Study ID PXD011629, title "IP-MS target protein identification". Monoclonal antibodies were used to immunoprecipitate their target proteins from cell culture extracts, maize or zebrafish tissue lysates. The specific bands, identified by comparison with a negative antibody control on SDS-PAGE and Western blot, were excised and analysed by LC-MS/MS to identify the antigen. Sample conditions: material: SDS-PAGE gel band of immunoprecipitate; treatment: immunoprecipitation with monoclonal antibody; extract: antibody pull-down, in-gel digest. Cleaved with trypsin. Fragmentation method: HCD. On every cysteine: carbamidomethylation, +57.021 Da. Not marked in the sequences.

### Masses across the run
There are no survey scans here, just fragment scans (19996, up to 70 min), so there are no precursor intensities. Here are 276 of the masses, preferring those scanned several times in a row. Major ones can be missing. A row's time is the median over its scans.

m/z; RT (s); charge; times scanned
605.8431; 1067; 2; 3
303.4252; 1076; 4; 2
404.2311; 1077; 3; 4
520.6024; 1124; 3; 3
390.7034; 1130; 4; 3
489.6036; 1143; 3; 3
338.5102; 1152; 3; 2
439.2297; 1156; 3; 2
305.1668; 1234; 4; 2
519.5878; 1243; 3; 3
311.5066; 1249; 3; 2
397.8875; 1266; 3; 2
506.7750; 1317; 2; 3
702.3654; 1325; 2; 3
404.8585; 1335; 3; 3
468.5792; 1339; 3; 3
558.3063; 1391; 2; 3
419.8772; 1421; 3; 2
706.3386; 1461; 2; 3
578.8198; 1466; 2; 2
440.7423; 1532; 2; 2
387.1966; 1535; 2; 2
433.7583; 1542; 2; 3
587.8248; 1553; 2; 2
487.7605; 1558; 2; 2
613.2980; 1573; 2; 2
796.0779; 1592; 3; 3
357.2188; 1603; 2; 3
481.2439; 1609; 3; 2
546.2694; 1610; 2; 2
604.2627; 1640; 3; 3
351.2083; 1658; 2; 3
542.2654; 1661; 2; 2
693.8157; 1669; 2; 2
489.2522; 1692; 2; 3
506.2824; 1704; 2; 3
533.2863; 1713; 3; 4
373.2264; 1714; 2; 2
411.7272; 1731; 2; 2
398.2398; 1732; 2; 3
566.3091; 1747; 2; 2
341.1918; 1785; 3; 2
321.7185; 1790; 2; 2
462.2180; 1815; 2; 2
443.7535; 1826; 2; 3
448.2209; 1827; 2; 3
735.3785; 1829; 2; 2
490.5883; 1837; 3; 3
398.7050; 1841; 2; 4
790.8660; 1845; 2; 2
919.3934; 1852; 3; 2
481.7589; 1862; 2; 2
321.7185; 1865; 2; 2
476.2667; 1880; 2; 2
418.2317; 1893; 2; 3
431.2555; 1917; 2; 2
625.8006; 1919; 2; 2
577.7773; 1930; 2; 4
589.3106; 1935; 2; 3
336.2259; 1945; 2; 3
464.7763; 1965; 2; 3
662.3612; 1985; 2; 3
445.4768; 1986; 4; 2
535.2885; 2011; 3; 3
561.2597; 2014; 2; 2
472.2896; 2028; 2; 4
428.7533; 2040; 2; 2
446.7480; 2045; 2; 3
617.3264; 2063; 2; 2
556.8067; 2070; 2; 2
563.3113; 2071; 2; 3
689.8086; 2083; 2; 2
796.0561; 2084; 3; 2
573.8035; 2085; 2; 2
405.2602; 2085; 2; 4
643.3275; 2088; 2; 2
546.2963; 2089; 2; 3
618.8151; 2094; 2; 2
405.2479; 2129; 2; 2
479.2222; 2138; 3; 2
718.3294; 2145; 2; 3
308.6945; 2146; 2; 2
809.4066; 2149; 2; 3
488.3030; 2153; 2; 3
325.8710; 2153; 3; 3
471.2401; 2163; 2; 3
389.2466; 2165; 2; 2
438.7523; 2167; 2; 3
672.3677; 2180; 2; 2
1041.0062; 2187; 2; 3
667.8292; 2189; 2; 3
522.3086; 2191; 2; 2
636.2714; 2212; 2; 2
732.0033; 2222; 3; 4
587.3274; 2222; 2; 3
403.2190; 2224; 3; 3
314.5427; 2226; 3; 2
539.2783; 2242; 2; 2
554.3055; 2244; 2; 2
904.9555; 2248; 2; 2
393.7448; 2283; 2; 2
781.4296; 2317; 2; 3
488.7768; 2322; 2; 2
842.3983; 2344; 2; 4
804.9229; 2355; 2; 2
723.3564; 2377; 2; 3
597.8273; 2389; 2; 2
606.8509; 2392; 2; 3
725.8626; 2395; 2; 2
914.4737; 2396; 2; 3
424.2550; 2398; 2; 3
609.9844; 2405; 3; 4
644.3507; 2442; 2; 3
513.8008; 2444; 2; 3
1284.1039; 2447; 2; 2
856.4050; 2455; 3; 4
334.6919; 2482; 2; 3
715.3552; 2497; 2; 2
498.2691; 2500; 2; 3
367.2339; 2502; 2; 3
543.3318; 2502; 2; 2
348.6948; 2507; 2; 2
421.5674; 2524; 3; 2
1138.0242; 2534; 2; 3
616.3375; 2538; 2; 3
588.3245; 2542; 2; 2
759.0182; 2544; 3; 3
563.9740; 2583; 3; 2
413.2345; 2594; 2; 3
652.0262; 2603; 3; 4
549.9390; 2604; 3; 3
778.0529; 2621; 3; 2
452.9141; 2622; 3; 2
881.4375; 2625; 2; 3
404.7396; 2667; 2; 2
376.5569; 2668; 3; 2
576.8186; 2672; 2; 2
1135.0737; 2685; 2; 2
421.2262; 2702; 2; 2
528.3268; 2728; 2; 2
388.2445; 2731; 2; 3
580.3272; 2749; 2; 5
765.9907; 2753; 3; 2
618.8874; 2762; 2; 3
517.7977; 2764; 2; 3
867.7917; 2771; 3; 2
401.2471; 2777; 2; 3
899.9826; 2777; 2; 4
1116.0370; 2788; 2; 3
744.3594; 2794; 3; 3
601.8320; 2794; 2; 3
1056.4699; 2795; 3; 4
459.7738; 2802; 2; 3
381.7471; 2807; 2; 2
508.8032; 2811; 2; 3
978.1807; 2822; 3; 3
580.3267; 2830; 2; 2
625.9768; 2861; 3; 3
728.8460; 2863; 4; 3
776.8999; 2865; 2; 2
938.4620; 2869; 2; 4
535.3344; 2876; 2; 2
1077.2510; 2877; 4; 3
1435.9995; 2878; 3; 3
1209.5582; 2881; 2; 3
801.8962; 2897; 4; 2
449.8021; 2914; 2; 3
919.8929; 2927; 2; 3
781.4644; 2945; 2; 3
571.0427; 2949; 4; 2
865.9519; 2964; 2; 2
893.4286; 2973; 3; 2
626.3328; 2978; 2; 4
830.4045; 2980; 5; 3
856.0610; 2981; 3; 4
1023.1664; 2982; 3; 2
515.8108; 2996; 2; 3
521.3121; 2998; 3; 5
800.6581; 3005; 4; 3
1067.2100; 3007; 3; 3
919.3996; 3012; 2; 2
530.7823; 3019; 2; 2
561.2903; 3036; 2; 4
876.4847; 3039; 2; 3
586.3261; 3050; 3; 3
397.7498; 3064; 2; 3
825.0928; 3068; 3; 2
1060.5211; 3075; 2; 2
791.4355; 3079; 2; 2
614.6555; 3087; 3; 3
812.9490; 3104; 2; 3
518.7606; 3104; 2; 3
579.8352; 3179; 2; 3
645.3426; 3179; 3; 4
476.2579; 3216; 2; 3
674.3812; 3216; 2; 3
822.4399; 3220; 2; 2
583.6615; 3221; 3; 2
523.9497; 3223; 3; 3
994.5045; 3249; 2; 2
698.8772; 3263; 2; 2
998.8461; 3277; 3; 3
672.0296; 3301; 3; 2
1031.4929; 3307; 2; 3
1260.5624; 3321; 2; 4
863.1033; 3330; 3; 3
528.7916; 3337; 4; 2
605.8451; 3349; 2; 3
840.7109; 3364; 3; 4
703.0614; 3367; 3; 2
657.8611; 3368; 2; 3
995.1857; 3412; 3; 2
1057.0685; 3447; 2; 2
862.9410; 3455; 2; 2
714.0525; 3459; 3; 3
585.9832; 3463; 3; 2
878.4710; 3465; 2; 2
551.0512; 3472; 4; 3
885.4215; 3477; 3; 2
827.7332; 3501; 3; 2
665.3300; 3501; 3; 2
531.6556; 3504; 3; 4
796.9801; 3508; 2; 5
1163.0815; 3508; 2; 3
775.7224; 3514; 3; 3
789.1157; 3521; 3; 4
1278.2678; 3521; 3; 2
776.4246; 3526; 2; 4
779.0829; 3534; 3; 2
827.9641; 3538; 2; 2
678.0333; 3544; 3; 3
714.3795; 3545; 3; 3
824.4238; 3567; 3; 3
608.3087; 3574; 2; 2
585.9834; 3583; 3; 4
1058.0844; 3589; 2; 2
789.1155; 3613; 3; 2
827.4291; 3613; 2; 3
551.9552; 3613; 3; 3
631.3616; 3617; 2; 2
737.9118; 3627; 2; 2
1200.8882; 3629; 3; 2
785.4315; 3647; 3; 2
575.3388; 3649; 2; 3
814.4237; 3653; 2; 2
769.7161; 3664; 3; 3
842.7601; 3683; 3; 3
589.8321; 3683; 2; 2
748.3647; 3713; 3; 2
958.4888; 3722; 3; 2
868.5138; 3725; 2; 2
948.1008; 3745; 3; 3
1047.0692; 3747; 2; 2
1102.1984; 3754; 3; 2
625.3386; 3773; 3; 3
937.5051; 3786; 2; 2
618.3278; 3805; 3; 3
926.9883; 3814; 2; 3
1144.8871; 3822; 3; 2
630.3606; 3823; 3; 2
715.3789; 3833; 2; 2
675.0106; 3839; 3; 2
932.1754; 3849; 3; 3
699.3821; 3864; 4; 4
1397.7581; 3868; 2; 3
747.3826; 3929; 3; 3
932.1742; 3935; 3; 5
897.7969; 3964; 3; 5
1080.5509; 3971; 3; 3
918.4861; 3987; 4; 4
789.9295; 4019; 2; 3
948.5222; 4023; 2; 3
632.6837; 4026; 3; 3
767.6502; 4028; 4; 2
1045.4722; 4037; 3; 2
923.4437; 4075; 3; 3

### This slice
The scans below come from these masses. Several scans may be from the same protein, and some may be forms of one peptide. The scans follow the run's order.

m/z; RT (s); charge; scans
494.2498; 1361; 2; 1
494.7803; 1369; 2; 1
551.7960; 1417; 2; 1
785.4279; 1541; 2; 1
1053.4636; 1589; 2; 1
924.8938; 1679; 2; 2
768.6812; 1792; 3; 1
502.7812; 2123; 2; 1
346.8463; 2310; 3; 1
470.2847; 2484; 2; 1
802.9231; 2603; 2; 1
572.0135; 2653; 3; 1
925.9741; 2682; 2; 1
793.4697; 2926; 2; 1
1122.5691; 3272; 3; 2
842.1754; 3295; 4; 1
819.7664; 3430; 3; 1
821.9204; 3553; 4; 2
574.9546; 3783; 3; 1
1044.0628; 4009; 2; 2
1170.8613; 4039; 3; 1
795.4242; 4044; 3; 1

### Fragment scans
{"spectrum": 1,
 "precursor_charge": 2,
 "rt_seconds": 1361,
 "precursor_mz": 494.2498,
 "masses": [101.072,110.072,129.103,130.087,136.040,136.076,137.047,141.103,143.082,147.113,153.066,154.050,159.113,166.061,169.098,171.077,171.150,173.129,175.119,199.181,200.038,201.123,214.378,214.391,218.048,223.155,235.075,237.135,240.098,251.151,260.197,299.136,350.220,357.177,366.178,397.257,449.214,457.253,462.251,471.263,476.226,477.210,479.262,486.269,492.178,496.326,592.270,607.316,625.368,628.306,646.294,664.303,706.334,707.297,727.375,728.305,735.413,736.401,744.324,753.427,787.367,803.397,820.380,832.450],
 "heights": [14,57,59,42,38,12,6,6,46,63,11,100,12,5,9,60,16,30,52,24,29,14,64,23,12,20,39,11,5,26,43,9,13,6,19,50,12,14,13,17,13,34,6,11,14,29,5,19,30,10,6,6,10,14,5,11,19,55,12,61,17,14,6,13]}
What each peak is:
| m/z | ion |
|---|---|
| 147.11 | y1 |
| 260.20 | y2 |
| 397.26 | y3 |
| 496.33 | y4 |
| 625.37 | y5 |
| 753.43 | y6 |
| 235.08 | b2 |
| 492.18 | b4 |
| 728.31 | b6 |
| 129.10 | y1-H2O |
| 130.09 | y1-NH3 |
| 735.41 | y6-H2O |
| 736.40 | y6-NH3 |
| 171.08 | b2-CH4SO |
| 299.14 | b3-CH4SO |
| 664.30 | b6-CH4SO |
| 462.25 | prec-CH4SO^2+ |
| 350.22 | internal VHI |
| 357.18 | internal QEV |
| 366.18 | internal EVH |
| 479.26 | internal EVHI |
| 101.07 | imm. Q |
| 110.07 | imm. H |
Assignment: SM[Oxidation]QEVHIK
Confidence: confident, 99%
Competing matches: none found
Protein: Zinc finger CCCH domain-containing protein 11A (ZC3H11A, O75152, Homo sapiens)

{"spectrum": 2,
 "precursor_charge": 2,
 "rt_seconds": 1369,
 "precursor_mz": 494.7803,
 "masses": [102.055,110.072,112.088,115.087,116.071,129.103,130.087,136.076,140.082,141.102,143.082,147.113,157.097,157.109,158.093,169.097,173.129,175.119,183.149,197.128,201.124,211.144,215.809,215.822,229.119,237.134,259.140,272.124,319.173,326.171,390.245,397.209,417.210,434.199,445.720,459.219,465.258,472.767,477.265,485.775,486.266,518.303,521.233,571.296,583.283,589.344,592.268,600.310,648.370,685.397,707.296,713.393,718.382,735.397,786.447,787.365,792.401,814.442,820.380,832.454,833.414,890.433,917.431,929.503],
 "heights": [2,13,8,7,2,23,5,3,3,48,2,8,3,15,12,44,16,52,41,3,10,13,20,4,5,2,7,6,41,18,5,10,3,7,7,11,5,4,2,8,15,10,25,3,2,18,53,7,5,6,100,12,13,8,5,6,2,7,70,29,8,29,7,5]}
What each peak is:
| m/z | ion |
|---|---|
| 175.12 | y1 |
| 648.37 | y6 |
| 735.40 | y7 |
| 832.45 | y8 |
| 600.31 | b6 |
| 713.39 | b7 |
| 814.44 | b8 |
| 157.11 | y1-H2O |
| 158.09 | y1-NH3 |
| 259.14 | y2-NH3 |
| 237.13 | b2-NH3 |
| 583.28 | b6-NH3 |
| 685.40 | a7 |
| 786.45 | a8 |
| 485.78 | prec-H2O^2+ |
| 486.27 | prec-NH3^2+ |
| 112.09 | imm. R-NH3 |
Assignment: RPSTASLTR
Confidence: confident, 99%
Competing matches: none found
Protein: Uncharacterized protein DKFZp434B061 (Q9UF83, Homo sapiens)
Another precursor seems to contribute: APLDASDSGR, 2+, precursor 494.74. Ions: b2 169.10, y3 319.17, b4 397.21, y4 434.20, y5 521.23, y6 592.27, y7 707.30, y8 820.38, y9 917.43

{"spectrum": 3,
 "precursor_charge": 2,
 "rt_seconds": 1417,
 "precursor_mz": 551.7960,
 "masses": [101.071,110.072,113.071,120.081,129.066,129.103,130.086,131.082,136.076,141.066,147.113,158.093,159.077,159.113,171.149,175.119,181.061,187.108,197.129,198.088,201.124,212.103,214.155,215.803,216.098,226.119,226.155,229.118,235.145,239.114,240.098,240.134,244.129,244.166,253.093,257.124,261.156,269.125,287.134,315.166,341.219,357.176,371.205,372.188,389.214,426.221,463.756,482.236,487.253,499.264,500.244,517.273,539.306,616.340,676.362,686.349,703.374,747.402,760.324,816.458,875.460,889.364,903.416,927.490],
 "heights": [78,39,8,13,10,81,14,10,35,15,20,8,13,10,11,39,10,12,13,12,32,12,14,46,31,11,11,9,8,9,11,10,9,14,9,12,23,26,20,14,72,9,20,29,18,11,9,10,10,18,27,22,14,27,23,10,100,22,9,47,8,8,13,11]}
What each peak is:
| m/z | ion |
|---|---|
| 147.11 | y1 |
| 261.16 | y2 |
| 389.21 | y3 |
| 517.27 | y4 |
| 616.34 | y5 |
| 703.37 | y6 |
| 816.46 | y7 |
| 159.08 | b2 |
| 287.13 | b3 |
| 487.25 | b5 |
| 129.10 | y1-H2O |
| 130.09 | y1-NH3 |
| 244.13 | y2-NH3 |
| 371.21 | y3-H2O |
| 372.19 | y3-NH3 |
| 499.26 | y4-H2O |
| 500.24 | y4-NH3 |
| 686.35 | y6-NH3 |
| 927.49 | y8-NH3 |
| 463.76 | y8-H2O^2+ |
| 141.07 | b2-H2O |
| 269.13 | b3-H2O |
| 131.08 | a2 |
| 315.17 | internal SVQ |
| 101.07 | imm. Q |
Assignment: ASQLSVQQNK
Confidence: confident, 99%
Competing matches: none found
Protein: Zinc finger CCCH domain-containing protein 11A (ZC3H11A, O75152, Homo sapiens) (or a close relative)

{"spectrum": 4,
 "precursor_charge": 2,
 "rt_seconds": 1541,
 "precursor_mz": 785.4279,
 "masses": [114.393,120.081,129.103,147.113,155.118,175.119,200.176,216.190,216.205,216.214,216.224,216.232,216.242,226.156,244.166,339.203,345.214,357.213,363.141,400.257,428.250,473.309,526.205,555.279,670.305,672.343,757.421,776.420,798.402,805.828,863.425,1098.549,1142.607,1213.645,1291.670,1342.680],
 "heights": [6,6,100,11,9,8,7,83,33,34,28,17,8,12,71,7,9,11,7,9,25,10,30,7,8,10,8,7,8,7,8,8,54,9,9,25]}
What each peak is:
| m/z | ion |
|---|---|
| 147.11 | y1 |
| 244.17 | y2 |
| 345.21 | y3 |
| 473.31 | y4 |
| 1142.61 | y10 |
| 1213.65 | y11 |
| 1342.68 | y12 |
| 357.21 | b3 |
| 428.25 | b4 |
| 129.10 | y1-H2O |
| 226.16 | y2-H2O |
| 339.20 | b3-H2O |
| 200.18 | a2 |
| 400.26 | a4 |
| 776.42 | prec-H2O^2+ |
| 555.28 | internal PETNI |
| 670.31 | internal PETNID |
Assignment: KVEAPETNIDKTPK
Confidence: confident, 99%
Competing matches: none found
Protein: Zinc finger CCCH domain-containing protein 11A (ZC3H11A, O75152, Homo sapiens)

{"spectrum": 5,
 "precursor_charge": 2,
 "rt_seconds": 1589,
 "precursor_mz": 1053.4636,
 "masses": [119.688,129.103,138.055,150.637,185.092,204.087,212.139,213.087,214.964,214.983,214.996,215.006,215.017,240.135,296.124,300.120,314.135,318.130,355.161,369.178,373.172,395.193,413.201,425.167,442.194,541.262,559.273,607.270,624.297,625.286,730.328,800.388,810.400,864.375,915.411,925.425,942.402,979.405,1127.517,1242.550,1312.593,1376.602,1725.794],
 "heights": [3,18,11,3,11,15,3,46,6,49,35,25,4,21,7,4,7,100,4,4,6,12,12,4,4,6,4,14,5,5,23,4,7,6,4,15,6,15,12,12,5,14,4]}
What each peak is:
| m/z | ion |
|---|---|
| 318.13 | y3 |
| 730.33 | y7 |
| 942.40 | y9 |
| 1127.52 | y11 |
| 1242.55 | y12 |
| 373.17 | b3 |
| 559.27 | b5 |
| 864.38 | b8 |
| 979.41 | b9 |
| 1376.60 | b13 |
| 300.12 | y3-H2O |
| 240.14 | b2-H2O |
| 355.16 | b3-H2O |
| 442.19 | b4-H2O |
| 541.26 | b5-H2O |
| 915.41 | b9-CH4SO |
| 185.09 | internal PD-CO |
| 213.09 | internal PD |
| 296.12 | internal PDT-H2O |
| 314.14 | internal PDT |
| 413.20 | internal PDTV |
| 425.17 | internal PDPD |
| 625.29 | internal PDPDTV |
Assignment: EKDSVM[Oxidation]SAN[Deamidated]GKPDPDTVPDS
Confidence: probable, 90%
Competing matches: none found
Protein: Large ribosomal subunit protein uL10m (MRPL10, Q7Z7H8, Homo sapiens)

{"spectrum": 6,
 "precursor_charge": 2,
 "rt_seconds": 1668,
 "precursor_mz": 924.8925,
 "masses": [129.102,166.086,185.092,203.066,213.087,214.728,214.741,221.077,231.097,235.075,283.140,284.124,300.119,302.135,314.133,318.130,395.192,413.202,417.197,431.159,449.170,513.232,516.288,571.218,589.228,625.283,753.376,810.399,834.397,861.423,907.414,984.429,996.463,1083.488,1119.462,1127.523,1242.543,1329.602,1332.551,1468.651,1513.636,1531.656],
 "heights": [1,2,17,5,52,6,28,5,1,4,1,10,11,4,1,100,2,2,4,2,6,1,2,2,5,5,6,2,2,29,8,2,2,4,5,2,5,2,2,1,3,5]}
Relative to scan 5, the neutral mass is about 257.14 Da lighter. The peaks in common include that scan's y3, y11 and y12. Moved by the same mass: that scan's b5 to 302.14 (b3 here), b13 to 1119.46 (b11 here).
What each peak is:
| m/z | ion |
|---|---|
| 221.08 | y2 |
| 318.13 | y3 |
| 417.20 | y4 |
| 1127.52 | y11 |
| 1242.54 | y12 |
| 203.07 | b2 |
| 302.14 | b3 |
| 449.17 | b4 |
| 1119.46 | b11 |
| 1531.66 | b15 |
| 300.12 | y3-H2O |
| 284.12 | b3-H2O |
| 431.16 | b4-H2O |
| 589.23 | b6-H2O |
| 1513.64 | b15-H2O |
| 185.09 | internal PD-CO |
| 213.09 | internal PD |
| 235.08 | internal M[Oxidation]S |
| 314.13 | internal PDT |
| 413.20 | internal PDTV |
| 625.28 | internal PDPDTV |
Assignment: DSVM[Oxidation]SAN[Deamidated]GKPDPDTVPDS
Confidence: confident, 98%
Competing matches: none found
Protein: Large ribosomal subunit protein uL10m (MRPL10, Q7Z7H8, Homo sapiens)

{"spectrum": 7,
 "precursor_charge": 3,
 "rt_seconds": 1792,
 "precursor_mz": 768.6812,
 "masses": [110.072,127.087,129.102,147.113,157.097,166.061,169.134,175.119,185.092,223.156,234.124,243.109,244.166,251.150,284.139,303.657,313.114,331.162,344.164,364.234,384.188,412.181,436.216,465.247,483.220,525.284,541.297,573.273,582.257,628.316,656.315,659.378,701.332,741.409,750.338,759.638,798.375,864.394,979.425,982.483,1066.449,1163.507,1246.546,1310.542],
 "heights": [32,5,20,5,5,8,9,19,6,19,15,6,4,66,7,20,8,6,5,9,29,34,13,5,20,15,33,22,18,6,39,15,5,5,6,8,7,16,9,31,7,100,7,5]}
What each peak is:
| m/z | ion |
|---|---|
| 175.12 | y1 |
| 436.22 | y4 |
| 573.27 | y5 |
| 701.33 | y6 |
| 864.39 | y7 |
| 979.43 | y8 |
| 1066.45 | y9 |
| 1163.51 | y10 |
| 582.26 | y10^2+ |
| 1310.54 | y11 |
| 798.38 | b10 |
| 1246.55 | y11-CH4SO |
| 465.25 | b6-H2O |
| 243.11 | internal GAN |
| 344.16 | internal PVM[Oxidation] |
| 110.07 | imm. H |
Assignment: LGPSGANSGGPVM[Oxidation]PSDYQHSSSR
Confidence: probable, 90%
Competing matches: none found
Protein: Cyclin-dependent kinase 19 (CDK19, Q9BWU1, Homo sapiens)

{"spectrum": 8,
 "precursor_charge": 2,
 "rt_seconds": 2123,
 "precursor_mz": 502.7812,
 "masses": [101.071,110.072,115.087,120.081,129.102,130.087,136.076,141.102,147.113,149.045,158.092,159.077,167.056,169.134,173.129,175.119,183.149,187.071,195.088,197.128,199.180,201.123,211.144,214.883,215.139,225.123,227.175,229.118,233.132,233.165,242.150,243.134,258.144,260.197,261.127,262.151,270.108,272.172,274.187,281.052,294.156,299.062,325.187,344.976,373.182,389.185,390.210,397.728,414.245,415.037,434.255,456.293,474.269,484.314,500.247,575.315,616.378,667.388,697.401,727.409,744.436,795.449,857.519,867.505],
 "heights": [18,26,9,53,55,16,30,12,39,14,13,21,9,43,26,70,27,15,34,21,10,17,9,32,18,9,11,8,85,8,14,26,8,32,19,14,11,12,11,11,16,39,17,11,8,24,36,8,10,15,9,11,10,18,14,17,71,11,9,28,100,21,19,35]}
What each peak is:
| m/z | ion |
|---|---|
| 175.12 | y1 |
| 262.15 | y2 |
| 390.21 | y3 |
| 616.38 | y5 |
| 744.44 | y6 |
| 857.52 | y7 |
| 261.13 | b2 |
| 389.19 | b3 |
| 158.09 | y1-NH3 |
| 373.18 | y3-NH3 |
| 727.41 | y6-NH3 |
| 197.13 | b2-CH4SO |
| 325.19 | b3-CH4SO |
| 233.13 | a2 |
| 101.07 | imm. Q |
Assignment: M[Oxidation]LQLIQSR
Confidence: confident, 99%
Competing matches: none found
Protein: Endoplasmic reticulum-Golgi intermediate compartment protein 2 (ERGIC2, Q96RQ1, Homo sapiens)

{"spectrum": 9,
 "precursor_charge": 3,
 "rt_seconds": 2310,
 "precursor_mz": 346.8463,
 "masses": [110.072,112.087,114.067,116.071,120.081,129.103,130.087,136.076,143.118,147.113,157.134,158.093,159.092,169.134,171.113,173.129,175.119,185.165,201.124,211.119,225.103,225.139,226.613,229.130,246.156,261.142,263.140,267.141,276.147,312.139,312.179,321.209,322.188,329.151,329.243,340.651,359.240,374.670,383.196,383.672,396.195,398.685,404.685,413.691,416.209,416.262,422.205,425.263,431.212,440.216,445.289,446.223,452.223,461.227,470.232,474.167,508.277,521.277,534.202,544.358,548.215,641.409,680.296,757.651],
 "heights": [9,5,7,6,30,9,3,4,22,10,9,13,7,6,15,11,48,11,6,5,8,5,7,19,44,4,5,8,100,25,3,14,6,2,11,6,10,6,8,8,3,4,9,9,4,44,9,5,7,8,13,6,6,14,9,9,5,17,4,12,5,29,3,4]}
What each peak is:
| m/z | ion |
|---|---|
| 175.12 | y1 |
| 359.24 | y3 |
| 416.26 | y4 |
| 446.22 | y9^2+ |
| 680.30 | b7 |
| 158.09 | y1-NH3 |
| 112.09 | imm. R-NH3 |
| 120.08 | imm. F |
Assignment: FDSSVSGAIR
Confidence: probable, 85%
Competing matches: FDSSVSGIAR [unlikely, 5%]
The peaks leave doubt about the order of one residue pair.
Protein: Uncharacterized protein (ZEAMMB73_Zm00001d024902, K7TIY2, Zea mays)

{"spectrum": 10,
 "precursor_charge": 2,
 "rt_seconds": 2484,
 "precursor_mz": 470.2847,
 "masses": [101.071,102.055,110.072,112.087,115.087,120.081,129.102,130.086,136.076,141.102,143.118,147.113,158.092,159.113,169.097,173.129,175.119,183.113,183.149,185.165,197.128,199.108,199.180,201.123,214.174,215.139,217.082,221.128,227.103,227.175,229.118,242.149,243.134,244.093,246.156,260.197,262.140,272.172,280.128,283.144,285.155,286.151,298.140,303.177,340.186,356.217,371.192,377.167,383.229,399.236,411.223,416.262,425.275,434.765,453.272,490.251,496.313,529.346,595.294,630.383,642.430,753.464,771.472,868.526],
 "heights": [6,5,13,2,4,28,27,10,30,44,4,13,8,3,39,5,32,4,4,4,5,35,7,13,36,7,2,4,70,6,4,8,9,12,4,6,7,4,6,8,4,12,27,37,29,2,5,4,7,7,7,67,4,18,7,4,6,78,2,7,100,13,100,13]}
What each peak is:
| m/z | ion |
|---|---|
| 175.12 | y1 |
| 246.16 | y2 |
| 303.18 | y3 |
| 416.26 | y4 |
| 529.35 | y5 |
| 642.43 | y6 |
| 771.47 | y7 |
| 868.53 | y8 |
| 434.77 | y8^2+ |
| 169.10 | b2 |
| 298.14 | b3 |
| 411.22 | b4 |
| 158.09 | y1-NH3 |
| 286.15 | y3-NH3 |
| 399.24 | y4-NH3 |
| 753.46 | y7-H2O |
| 280.13 | b3-H2O |
| 141.10 | a2 |
| 383.23 | a4 |
| 199.11 | internal PE-CO |
| 199.18 | internal LL-CO |
| 215.14 | internal EL-CO |
| 227.10 | internal PE |
| 227.18 | internal LL |
| 242.15 | internal LGA |
| 243.13 | internal EL |
| 340.19 | internal PEL |
| 356.22 | internal ELL |
| 453.27 | internal PELL |
| 102.06 | imm. E |
| 112.09 | imm. R-NH3 |
Assignment: APELLLGAR
Confidence: likely, 80%
Competing matches: APEILLGAR [unlikely, 15%]
The I/L forms fit the peaks equally well.
Protein: Cyclin-dependent kinase 19 (CDK19, Q9BWU1, Homo sapiens) (or a close relative)

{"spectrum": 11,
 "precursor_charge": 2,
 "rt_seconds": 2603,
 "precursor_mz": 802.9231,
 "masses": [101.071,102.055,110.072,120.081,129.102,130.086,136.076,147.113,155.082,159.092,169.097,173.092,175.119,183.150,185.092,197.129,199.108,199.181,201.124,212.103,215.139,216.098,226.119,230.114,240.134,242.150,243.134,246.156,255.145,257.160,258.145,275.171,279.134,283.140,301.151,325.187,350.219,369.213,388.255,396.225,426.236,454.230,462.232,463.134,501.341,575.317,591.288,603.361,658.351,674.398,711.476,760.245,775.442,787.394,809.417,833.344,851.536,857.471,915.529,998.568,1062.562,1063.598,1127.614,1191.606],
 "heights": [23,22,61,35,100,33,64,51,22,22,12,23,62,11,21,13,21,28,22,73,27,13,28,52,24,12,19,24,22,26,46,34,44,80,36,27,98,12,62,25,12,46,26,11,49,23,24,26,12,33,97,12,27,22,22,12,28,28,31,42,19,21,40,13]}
What each peak is:
| m/z | ion |
|---|---|
| 147.11 | y1 |
| 275.17 | y2 |
| 388.26 | y3 |
| 501.34 | y4 |
| 711.48 | y6 |
| 915.53 | y8 |
| 1062.56 | y9 |
| 1191.61 | y10 |
| 230.11 | b3 |
| 301.15 | b4 |
| 129.10 | y1-H2O |
| 130.09 | y1-NH3 |
| 257.16 | y2-H2O |
| 258.15 | y2-NH3 |
| 851.54 | y8-CH4SO |
| 998.57 | y9-CH4SO |
| 1127.61 | y10-CH4SO |
| 212.10 | b3-H2O |
| 283.14 | b4-H2O |
| 396.23 | b5-H2O |
| 101.07 | a2 |
| 102.06 | imm. E |
Assignment: GATALEM[Oxidation]GM[Oxidation]PLLLQK
Confidence: confident, 99%
Competing matches: none found
Protein: Telomere-associated protein RIF1 (RIF1, Q5UIP0, Homo sapiens)

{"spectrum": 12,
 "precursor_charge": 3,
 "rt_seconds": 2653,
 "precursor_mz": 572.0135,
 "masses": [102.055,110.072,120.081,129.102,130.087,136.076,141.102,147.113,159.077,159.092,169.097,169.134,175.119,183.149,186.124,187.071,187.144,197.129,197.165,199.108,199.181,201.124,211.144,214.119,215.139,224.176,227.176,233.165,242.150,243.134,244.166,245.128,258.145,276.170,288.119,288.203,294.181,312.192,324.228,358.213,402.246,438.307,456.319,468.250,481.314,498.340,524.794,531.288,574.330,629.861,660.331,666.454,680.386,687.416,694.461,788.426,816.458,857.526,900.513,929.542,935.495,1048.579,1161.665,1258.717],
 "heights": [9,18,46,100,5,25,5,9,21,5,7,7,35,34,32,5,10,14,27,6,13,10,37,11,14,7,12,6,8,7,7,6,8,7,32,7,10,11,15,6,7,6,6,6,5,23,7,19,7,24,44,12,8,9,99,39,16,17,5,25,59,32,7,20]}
What each peak is:
| m/z | ion |
|---|---|
| 175.12 | y1 |
| 288.20 | y2 |
| 402.25 | y3 |
| 531.29 | y4 |
| 660.33 | y5 |
| 788.43 | y6 |
| 935.50 | y7 |
| 468.25 | y7^2+ |
| 1048.58 | y8 |
| 524.79 | y8^2+ |
| 1161.67 | y9 |
| 1258.72 | y10 |
| 629.86 | y10^2+ |
| 680.39 | y11^2+ |
| 456.32 | b4 |
| 666.45 | b6 |
| 224.18 | b2-H2O |
| 169.13 | b3-H2O^2+ |
| 438.31 | b4-H2O |
| 294.18 | internal LTP-H2O |
| 312.19 | internal LTP |
| 324.23 | internal PII |
| 102.06 | imm. E |
| 120.08 | imm. F |
Assignment: KILTPIIFKEENLR
Confidence: confident, 99%
Competing matches: none found
Protein: Small ribosomal subunit protein mS22 (MRPS22, P82650, Homo sapiens)

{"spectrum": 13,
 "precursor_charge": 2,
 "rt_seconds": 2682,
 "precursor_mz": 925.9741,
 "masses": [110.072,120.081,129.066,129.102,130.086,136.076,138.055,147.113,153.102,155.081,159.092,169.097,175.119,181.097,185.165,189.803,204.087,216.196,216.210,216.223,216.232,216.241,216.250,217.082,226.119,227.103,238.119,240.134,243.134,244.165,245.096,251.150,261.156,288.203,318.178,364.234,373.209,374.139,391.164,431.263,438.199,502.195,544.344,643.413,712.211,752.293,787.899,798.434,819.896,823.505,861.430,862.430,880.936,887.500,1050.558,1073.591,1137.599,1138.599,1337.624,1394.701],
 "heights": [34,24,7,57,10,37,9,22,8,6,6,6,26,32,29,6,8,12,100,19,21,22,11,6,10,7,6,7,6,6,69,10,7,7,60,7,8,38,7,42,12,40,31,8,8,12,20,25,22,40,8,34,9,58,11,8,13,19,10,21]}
What each peak is:
| m/z | ion |
|---|---|
| 147.11 | y1 |
| 261.16 | y2 |
| 318.18 | y3 |
| 431.26 | y4 |
| 544.34 | y5 |
| 643.41 | y6 |
| 887.50 | y8 |
| 1050.56 | y9 |
| 1137.60 | y10 |
| 1394.70 | y12 |
| 819.90 | y14^2+ |
| 129.10 | y1-H2O |
| 130.09 | y1-NH3 |
| 823.51 | y8-CH4SO |
| 787.90 | y14-CH4SO^2+ |
| 185.17 | a2 |
| 374.14 | internal PM[Oxidation]E |
| 502.20 | internal PM[Oxidation]EQ |
| 752.29 | internal PM[Oxidation]EQSY |
| 136.08 | imm. Y |
Assignment: IVPM[Oxidation]EQSYPM[Oxidation]VLLGNK
Confidence: confident, 99%
Competing matches: none found
Protein: Ras-related protein Rab-7b (RAB7B, Q96AH8, Homo sapiens)

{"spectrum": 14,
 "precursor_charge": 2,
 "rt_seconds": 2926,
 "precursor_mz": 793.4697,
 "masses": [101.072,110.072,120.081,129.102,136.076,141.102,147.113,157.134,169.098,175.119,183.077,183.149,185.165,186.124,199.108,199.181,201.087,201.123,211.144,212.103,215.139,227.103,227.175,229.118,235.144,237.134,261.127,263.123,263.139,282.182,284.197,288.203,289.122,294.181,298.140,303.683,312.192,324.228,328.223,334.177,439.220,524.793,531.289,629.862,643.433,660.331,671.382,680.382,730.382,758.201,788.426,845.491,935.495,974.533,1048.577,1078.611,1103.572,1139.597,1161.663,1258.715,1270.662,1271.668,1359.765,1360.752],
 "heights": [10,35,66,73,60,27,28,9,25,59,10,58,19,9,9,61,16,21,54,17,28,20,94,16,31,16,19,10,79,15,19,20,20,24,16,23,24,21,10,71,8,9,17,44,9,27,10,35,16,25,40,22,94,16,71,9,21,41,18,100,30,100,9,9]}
Compared with scan 12, this peptide measures about 128.09 Da lighter. Shared peaks include that scan's y6, y7, y8, y8^2+, y9, y10, y10^2+ and y11^2+. Shifted by that mass: scan 12's b4 to 328.22 (b3 here).
What each peak is:
| m/z | ion |
|---|---|
| 175.12 | y1 |
| 288.20 | y2 |
| 531.29 | y4 |
| 660.33 | y5 |
| 788.43 | y6 |
| 935.50 | y7 |
| 1048.58 | y8 |
| 524.79 | y8^2+ |
| 1161.66 | y9 |
| 1258.72 | y10 |
| 629.86 | y10^2+ |
| 1359.77 | y11 |
| 680.38 | y11^2+ |
| 227.18 | b2 |
| 328.22 | b3 |
| 671.38 | y11-H2O^2+ |
| 199.18 | a2 |
| 294.18 | internal LTP-H2O |
| 312.19 | internal LTP |
| 324.23 | internal PII |
| 120.08 | imm. F |
Assignment: ILTPIIFKEENLR
Confidence: confident, 99%
Competing matches: none found
Protein: Small ribosomal subunit protein mS22 (MRPS22, P82650, Homo sapiens)

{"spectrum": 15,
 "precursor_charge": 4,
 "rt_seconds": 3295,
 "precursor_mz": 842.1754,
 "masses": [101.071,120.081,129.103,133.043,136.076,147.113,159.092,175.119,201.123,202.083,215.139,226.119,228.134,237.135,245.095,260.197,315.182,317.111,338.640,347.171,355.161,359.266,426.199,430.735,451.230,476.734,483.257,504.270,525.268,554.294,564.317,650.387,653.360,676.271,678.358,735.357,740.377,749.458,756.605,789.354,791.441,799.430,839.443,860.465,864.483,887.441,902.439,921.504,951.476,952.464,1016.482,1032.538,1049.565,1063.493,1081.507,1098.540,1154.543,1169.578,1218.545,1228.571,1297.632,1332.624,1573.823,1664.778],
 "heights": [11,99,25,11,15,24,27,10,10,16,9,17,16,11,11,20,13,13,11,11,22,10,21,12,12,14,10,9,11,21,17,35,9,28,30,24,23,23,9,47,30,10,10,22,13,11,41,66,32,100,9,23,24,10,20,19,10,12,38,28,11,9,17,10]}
What each peak is:
| m/z | ion |
|---|---|
| 147.11 | y1 |
| 260.20 | y2 |
| 359.27 | y3 |
| 650.39 | y6 |
| 749.46 | y7 |
| 864.48 | y8 |
| 921.50 | y9 |
| 1049.57 | y10 |
| 1573.82 | y15 |
| 676.27 | b5 |
| 338.64 | b5^2+ |
| 789.35 | b6 |
| 902.44 | b7 |
| 1016.48 | b8 |
| 1218.55 | b10 |
| 1664.78 | b13 |
| 129.10 | y1-H2O |
| 1154.54 | b10-CH4SO |
| 202.08 | internal NS |
| 226.12 | internal PQ |
| 228.13 | internal LN |
| 315.18 | internal WK |
| 317.11 | internal NSD |
| 355.16 | internal PQE |
| 426.20 | internal PQEA |
| 483.26 | internal KPQE |
| 525.27 | internal PQEAV |
| 101.07 | imm. Q |
| 120.08 | imm. F |
| 159.09 | imm. W |
Assignment: NREEM[Oxidation]LLNSDIFWKPQEAVQGDVGSFVLK
Confidence: confident, 99%
Competing matches: none found
Protein: 2-hydroxyacyl-CoA lyase 2 (ILVBL, A1L0T0, Homo sapiens)

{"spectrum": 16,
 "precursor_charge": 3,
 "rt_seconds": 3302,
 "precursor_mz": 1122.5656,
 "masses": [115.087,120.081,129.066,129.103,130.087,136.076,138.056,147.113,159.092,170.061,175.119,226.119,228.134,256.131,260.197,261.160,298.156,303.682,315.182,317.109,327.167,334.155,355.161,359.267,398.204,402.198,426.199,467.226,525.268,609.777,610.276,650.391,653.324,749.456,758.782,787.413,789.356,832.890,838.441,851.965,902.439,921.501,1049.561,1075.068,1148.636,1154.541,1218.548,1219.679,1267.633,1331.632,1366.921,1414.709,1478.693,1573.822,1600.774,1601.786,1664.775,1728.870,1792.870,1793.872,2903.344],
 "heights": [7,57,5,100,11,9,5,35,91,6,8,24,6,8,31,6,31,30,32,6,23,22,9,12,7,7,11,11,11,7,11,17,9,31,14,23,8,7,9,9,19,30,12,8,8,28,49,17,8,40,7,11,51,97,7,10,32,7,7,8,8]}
The same neutral mass as scan 15, at another charge and at about the same time. Shared peaks include that scan's y1, y2, y3, y6, y7, y9, y10 and y15.
What each peak is:
| m/z | ion |
|---|---|
| 147.11 | y1 |
| 260.20 | y2 |
| 359.27 | y3 |
| 650.39 | y6 |
| 749.46 | y7 |
| 921.50 | y9 |
| 1049.56 | y10 |
| 1148.64 | y11 |
| 1219.68 | y12 |
| 1573.82 | y15 |
| 787.41 | y15^2+ |
| 789.36 | b6 |
| 902.44 | b7 |
| 1218.55 | b10 |
| 609.78 | b10^2+ |
| 1331.63 | b11 |
| 1478.69 | b12 |
| 1664.78 | b13 |
| 832.89 | b13^2+ |
| 1792.87 | b14 |
| 129.10 | y1-H2O |
| 130.09 | y1-NH3 |
| 838.44 | b7-CH4SO |
| 1154.54 | b10-CH4SO |
| 1267.63 | b11-CH4SO |
| 1600.77 | b13-CH4SO |
| 1728.87 | b14-CH4SO |
| 1601.79 | b28-NH3^2+ |
| 226.12 | internal PQ |
| 228.13 | internal LN |
| 261.16 | internal IF |
| 315.18 | internal WK |
| 317.11 | internal NSD |
| 334.16 | internal FW |
| 355.16 | internal PQE |
| 426.20 | internal PQEA |
| 525.27 | internal PQEAV |
| 653.32 | internal PQEAVQ |
| 120.08 | imm. F |
| 159.09 | imm. W |
| 1793.87 | b14 iso1 |
Assignment: NREEM[Oxidation]LLNSDIFWKPQEAVQGDVGSFVLK
Confidence: confident, 99%
Competing matches: none found
Protein: 2-hydroxyacyl-CoA lyase 2 (ILVBL, A1L0T0, Homo sapiens)

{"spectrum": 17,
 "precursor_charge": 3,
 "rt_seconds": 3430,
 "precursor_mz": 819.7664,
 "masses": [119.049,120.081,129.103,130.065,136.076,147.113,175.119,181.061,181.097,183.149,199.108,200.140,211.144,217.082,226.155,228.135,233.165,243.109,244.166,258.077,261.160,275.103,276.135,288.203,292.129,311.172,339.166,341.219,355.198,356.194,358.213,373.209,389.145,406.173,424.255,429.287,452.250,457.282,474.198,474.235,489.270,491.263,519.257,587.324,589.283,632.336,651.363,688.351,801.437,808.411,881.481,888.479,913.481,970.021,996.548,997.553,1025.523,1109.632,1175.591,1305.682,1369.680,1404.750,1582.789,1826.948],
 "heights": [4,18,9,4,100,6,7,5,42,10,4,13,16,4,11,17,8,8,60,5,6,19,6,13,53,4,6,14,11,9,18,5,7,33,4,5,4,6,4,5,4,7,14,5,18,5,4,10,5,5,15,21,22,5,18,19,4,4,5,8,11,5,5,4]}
What each peak is:
| m/z | ion |
|---|---|
| 147.11 | y1 |
| 244.17 | y2 |
| 373.21 | y3 |
| 589.28 | y5 |
| 688.35 | y6 |
| 801.44 | y7 |
| 1175.59 | y10 |
| 1369.68 | y12 |
| 808.41 | y14^2+ |
| 913.48 | y16^2+ |
| 970.02 | y17^2+ |
| 292.13 | b2 |
| 406.17 | b3 |
| 519.26 | b4 |
| 632.34 | b5 |
| 129.10 | y1-H2O |
| 226.16 | y2-H2O |
| 355.20 | y3-H2O |
| 997.55 | y9-CH4SO |
| 1305.68 | y12-CH4SO |
| 1404.75 | y13-CH4SO |
| 881.48 | y16-CH4SO^2+ |
| 275.10 | b2-NH3 |
| 389.15 | b3-NH3 |
| 491.26 | a4 |
| 183.15 | internal LP-CO |
| 200.14 | internal NL-CO |
| 211.14 | internal LP |
| 217.08 | internal SE |
| 228.14 | internal NL |
| 233.17 | internal LF-CO |
| 243.11 | internal QN |
| 261.16 | internal LF |
| 341.22 | internal NLL |
| 356.19 | internal QNL |
| 358.21 | internal PLF |
| 457.28 | internal PLFV |
| 651.36 | internal PLFVGH |
| 120.08 | imm. F |
| 136.08 | imm. Y |
Assignment: YQNLLPLFVGHNM[Oxidation]LLVSEEPK
Confidence: confident, 99%
Competing matches: none found
Protein: Large ribosomal subunit protein uL10m (MRPL10, Q7Z7H8, Homo sapiens)

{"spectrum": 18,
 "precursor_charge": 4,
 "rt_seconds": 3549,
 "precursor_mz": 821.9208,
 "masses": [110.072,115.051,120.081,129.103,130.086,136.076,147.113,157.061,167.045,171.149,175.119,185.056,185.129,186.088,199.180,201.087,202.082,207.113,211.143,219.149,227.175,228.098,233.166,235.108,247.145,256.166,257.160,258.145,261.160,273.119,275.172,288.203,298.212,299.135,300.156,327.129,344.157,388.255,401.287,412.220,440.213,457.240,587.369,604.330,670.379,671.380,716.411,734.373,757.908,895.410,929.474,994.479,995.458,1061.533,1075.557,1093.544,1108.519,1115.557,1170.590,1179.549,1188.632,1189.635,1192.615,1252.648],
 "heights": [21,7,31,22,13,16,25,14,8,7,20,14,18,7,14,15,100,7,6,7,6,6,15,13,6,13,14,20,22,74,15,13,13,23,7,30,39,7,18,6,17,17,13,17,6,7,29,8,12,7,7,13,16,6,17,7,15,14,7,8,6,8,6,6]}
What each peak is:
| m/z | ion |
|---|---|
| 147.11 | y1 |
| 275.17 | y2 |
| 388.26 | y3 |
| 604.33 | y5 |
| 1108.52 | y9 |
| 1179.55 | y10 |
| 1061.53 | y18^2+ |
| 1170.59 | y20^2+ |
| 202.08 | b2 |
| 273.12 | b3 |
| 344.16 | b4 |
| 457.24 | b5 |
| 129.10 | y1-H2O |
| 130.09 | y1-NH3 |
| 257.16 | y2-H2O |
| 258.15 | y2-NH3 |
| 1115.56 | y10-CH4SO |
| 185.06 | b2-NH3 |
| 327.13 | b4-NH3 |
| 440.21 | b5-NH3 |
| 185.13 | internal AL |
| 186.09 | internal NA |
| 199.18 | internal LL-CO |
| 201.09 | internal EA |
| 211.14 | internal PI |
| 219.15 | internal FV-CO |
| 227.18 | internal LL |
| 233.17 | internal LF-CO |
| 247.15 | internal FV |
| 256.17 | internal AAL |
| 261.16 | internal LF |
| 298.21 | internal ALL |
| 300.16 | internal VEA |
| 110.07 | imm. H |
| 120.08 | imm. F |
Assignment: SNAALLFVEAFPIRDPNLHAIEM[Oxidation]DSEIQK
Confidence: probable, 90%
Competing matches: none found
Protein: Condensin-2 complex subunit G2 (NCAPG2, Q86XI2, Homo sapiens)

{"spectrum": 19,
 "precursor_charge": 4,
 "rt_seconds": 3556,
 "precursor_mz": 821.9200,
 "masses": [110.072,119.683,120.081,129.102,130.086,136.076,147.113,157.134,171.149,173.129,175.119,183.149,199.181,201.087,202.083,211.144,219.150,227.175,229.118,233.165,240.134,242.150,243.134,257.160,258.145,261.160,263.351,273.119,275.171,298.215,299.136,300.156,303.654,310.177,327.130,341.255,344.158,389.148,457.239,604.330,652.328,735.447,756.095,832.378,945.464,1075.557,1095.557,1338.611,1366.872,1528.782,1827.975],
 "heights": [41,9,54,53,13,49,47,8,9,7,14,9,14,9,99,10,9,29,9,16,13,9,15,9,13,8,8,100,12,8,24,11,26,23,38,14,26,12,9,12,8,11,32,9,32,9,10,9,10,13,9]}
The same precursor as scan 18 and at about the same time. Shared peaks include scan 18's b2, b3, b4, b5, y1, y2 and y5.
What each peak is:
| m/z | ion |
|---|---|
| 147.11 | y1 |
| 275.17 | y2 |
| 604.33 | y5 |
| 202.08 | b2 |
| 273.12 | b3 |
| 344.16 | b4 |
| 457.24 | b5 |
| 129.10 | y1-H2O |
| 130.09 | y1-NH3 |
| 257.16 | y2-H2O |
| 258.15 | y2-NH3 |
| 327.13 | b4-NH3 |
| 1095.56 | prec^3+ |
| 183.15 | internal PI-CO |
| 199.18 | internal LL-CO |
| 201.09 | internal EA |
| 211.14 | internal PI |
| 227.18 | internal LL |
| 229.12 | internal VE |
| 233.17 | internal LF-CO |
| 242.15 | internal IQ |
| 243.13 | internal IE |
| 261.16 | internal LF |
| 298.22 | internal ALL |
| 300.16 | internal VEA |
| 110.07 | imm. H |
| 120.08 | imm. F |
Assignment: SNAALLFVEAFPIRDPNLHAIEM[Oxidation]DSEIQK
Confidence: probable, 90%
Competing matches: none found
Protein: Condensin-2 complex subunit G2 (NCAPG2, Q86XI2, Homo sapiens)

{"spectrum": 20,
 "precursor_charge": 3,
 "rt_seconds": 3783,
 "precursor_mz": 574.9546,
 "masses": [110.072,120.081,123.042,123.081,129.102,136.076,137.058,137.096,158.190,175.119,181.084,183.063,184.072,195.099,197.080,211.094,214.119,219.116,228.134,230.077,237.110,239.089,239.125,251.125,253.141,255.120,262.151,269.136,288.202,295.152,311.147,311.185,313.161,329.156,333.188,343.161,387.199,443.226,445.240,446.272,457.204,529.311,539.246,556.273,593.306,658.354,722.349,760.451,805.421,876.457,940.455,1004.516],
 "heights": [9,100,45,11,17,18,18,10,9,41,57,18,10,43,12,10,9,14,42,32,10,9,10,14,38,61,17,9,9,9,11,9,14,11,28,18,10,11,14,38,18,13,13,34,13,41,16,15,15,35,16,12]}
What each peak is:
| m/z | ion |
|---|---|
| 175.12 | y1 |
| 262.15 | y2 |
| 333.19 | y3 |
| 446.27 | y4 |
| 593.31 | y5 |
| 722.35 | y6 |
| 940.46 | y8 |
| 230.08 | b2 |
| 343.16 | b3 |
| 457.20 | b4 |
| 556.27 | b5 |
| 529.31 | y5-CH4SO |
| 658.35 | y6-CH4SO |
| 805.42 | y7-CH4SO |
| 876.46 | y8-CH4SO |
| 1004.52 | y9-CH4SO |
| 539.25 | b5-NH3 |
| 120.08 | imm. F |
Assignment: NDINVVQAFEM[Oxidation]LASR
Confidence: confident, 99%
Competing matches: none found
Protein: Ras-related protein Rab-7b (RAB7B, Q96AH8, Homo sapiens)

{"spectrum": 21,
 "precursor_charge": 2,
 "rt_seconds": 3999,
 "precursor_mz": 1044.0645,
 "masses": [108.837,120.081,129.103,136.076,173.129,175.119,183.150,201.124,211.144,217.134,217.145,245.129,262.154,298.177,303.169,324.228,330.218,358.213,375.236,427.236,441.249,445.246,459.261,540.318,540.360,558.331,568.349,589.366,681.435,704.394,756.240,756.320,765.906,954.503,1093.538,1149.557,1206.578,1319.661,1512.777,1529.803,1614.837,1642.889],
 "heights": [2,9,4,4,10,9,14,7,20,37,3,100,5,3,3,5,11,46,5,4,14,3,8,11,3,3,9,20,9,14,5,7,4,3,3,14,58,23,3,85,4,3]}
What each peak is:
| m/z | ion |
|---|---|
| 175.12 | y1 |
| 262.15 | y2 |
| 375.24 | y3 |
| 589.37 | y5 |
| 704.39 | y6 |
| 1149.56 | y10 |
| 1206.58 | y11 |
| 1319.66 | y12 |
| 1529.80 | y14 |
| 1642.89 | y15 |
| 201.12 | b2 |
| 298.18 | b3 |
| 445.25 | b4 |
| 558.33 | b5 |
| 245.13 | y2-NH3 |
| 358.21 | y3-NH3 |
| 1512.78 | y14-NH3 |
| 427.24 | b4-H2O |
| 540.32 | b5-H2O |
| 173.13 | a2 |
| 183.15 | internal LP-CO |
| 211.14 | internal LP |
| 324.23 | internal LPL |
| 568.35 | internal PFLPL |
| 681.44 | internal PFLPLL |
| 120.08 | imm. F |
Assignment: TVPFLPLLGGCIDDTILSR
Confidence: confident, 99%
Competing matches: none found
Protein: Large ribosomal subunit protein uL10m (MRPL10, Q7Z7H8, Homo sapiens)

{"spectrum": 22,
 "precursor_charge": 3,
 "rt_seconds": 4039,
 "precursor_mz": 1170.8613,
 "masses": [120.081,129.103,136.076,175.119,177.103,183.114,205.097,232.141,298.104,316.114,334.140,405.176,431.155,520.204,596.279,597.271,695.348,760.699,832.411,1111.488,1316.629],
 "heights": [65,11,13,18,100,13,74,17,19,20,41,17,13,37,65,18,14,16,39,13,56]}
What each peak is:
| m/z | ion |
|---|---|
| 175.12 | y1 |
| 232.14 | y2 |
| 596.28 | y5 |
| 695.35 | y6 |
| 832.41 | y7 |
| 1316.63 | y12 |
| 205.10 | b2 |
| 334.14 | b3 |
| 405.18 | b4 |
| 520.20 | b5 |
| 177.10 | a2 |
| 298.10 | internal EAD-H2O |
| 316.11 | internal EAD |
| 120.08 | imm. F |
| 136.08 | imm. Y |
Assignment: GFEADISPEDLFNM[Oxidation]FFGGGFPSSNVHVYSNGR
Confidence: probable, 90%
Competing matches: none found
Protein: DnaJ homolog subfamily B member 12 (DNAJB12, Q9NXW2, Homo sapiens)

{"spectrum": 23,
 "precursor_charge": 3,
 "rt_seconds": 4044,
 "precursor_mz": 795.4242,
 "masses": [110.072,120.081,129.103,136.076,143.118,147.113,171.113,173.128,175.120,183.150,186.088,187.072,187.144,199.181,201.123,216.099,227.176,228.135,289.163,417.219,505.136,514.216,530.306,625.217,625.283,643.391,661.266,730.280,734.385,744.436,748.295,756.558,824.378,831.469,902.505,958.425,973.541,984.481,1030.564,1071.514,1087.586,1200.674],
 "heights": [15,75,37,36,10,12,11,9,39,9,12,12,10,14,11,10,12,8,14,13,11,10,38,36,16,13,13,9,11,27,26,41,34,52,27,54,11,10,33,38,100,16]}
What each peak is:
| m/z | ion |
|---|---|
| 175.12 | y1 |
| 289.16 | y2 |
| 417.22 | y3 |
| 530.31 | y4 |
| 643.39 | y5 |
| 744.44 | y6 |
| 831.47 | y7 |
| 902.51 | y8 |
| 973.54 | y9 |
| 1030.56 | y10 |
| 1087.59 | y11 |
| 1200.67 | y12 |
| 187.07 | b2 |
| 661.27 | b6 |
| 748.30 | b7 |
| 958.43 | b9 |
| 1071.51 | b10 |
| 730.28 | b7-H2O |
| 143.12 | internal LG-CO |
| 171.11 | internal LG |
| 186.09 | internal GGA |
| 199.18 | internal IL-CO |
| 216.10 | internal QS |
| 227.18 | internal IL |
| 228.14 | internal LGG |
Assignment: N[Deamidated]AQM[Oxidation]AQSPILLLGGAASTLLQNR
Confidence: probable, 90%
Competing matches: none found
Protein: 2-hydroxyacyl-CoA lyase 2 (ILVBL, A1L0T0, Homo sapiens)

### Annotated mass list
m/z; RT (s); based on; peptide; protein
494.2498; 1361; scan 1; SM[Oxidation]QEVHIK; ZC3H11A
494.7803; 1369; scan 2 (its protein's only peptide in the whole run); RPSTASLTR; Uncharacterized protein DKFZp434B061 (Q9UF83) (rests on one peptide)
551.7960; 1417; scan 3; ASQLSVQQNK; ZC3H11A (or a close relative)
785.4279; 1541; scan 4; KVEAPETNIDKTPK; ZC3H11A
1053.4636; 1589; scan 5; EKDSVM[Oxidation]SAN[Deamidated]GKPDPDTVPDS; MRPL10
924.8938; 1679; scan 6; DSVM[Oxidation]SAN[Deamidated]GKPDPDTVPDS; MRPL10
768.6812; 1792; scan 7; LGPSGANSGGPVM[Oxidation]PSDYQHSSSR; CDK19
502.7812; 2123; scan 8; M[Oxidation]LQLIQSR; ERGIC2
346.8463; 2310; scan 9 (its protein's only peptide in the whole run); FDSSVSGAIR; Uncharacterized protein (K7TIY2) (rests on one peptide)
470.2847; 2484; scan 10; APELLLGAR (I or L uncertain); CDK19 (or a close relative)
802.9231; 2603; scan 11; GATALEM[Oxidation]GM[Oxidation]PLLLQK; RIF1
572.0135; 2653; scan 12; KILTPIIFKEENLR; MRPS22
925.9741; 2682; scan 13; IVPM[Oxidation]EQSYPM[Oxidation]VLLGNK; RAB7B
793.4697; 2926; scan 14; ILTPIIFKEENLR; MRPS22
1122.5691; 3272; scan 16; NREEM[Oxidation]LLNSDIFWKPQEAVQGDVGSFVLK; ILVBL
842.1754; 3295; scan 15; NREEM[Oxidation]LLNSDIFWKPQEAVQGDVGSFVLK; ILVBL
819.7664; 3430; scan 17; YQNLLPLFVGHNM[Oxidation]LLVSEEPK; MRPL10
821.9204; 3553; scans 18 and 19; SNAALLFVEAFPIRDPNLHAIEM[Oxidation]DSEIQK; NCAPG2
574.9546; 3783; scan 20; NDINVVQAFEM[Oxidation]LASR; RAB7B
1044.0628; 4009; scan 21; TVPFLPLLGGCIDDTILSR; MRPL10
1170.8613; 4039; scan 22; GFEADISPEDLFNM[Oxidation]FFGGGFPSSNVHVYSNGR; DNAJB12
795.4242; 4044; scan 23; N[Deamidated]AQM[Oxidation]AQSPILLLGGAASTLLQNR; ILVBL

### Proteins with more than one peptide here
- Scans 1, 3 and 4: 3 peptides of Zinc finger CCCH domain-containing protein 11A (ZC3H11A, O75152, Homo sapiens). These scans cover residues 115-124, 310-323 and 465-472 of its 810 residues. 1 of the peptides could also come from a close relative.
- Scans 5, 6, 17 and 21: 4 peptides of Large ribosomal subunit protein uL10m (MRPL10, Q7Z7H8, Homo sapiens). These scans cover residues 140-160, 170-188 and 242-261 of its 261 residues.
- Scans 7 and 10: 2 peptides of Cyclin-dependent kinase 19 (CDK19, Q9BWU1, Homo sapiens). These scans cover residues 201-209 and 442-464 of its 502 residues. 1 of the peptides could also come from a close relative.
- Scans 12 and 14: 2 peptides of Small ribosomal subunit protein mS22 (MRPS22, P82650, Homo sapiens). These scans cover residues 203-216 of its 360 residues.
- Scans 13 and 20: 2 peptides of Ras-related protein Rab-7b (RAB7B, Q96AH8, Homo sapiens). These scans cover residues 110-125 and 156-170 of its 199 residues.
- Scans 15, 16 and 23: 2 peptides of 2-hydroxyacyl-CoA lyase 2 (ILVBL, A1L0T0, Homo sapiens). These scans cover residues 135-157 and 376-404 of its 632 residues.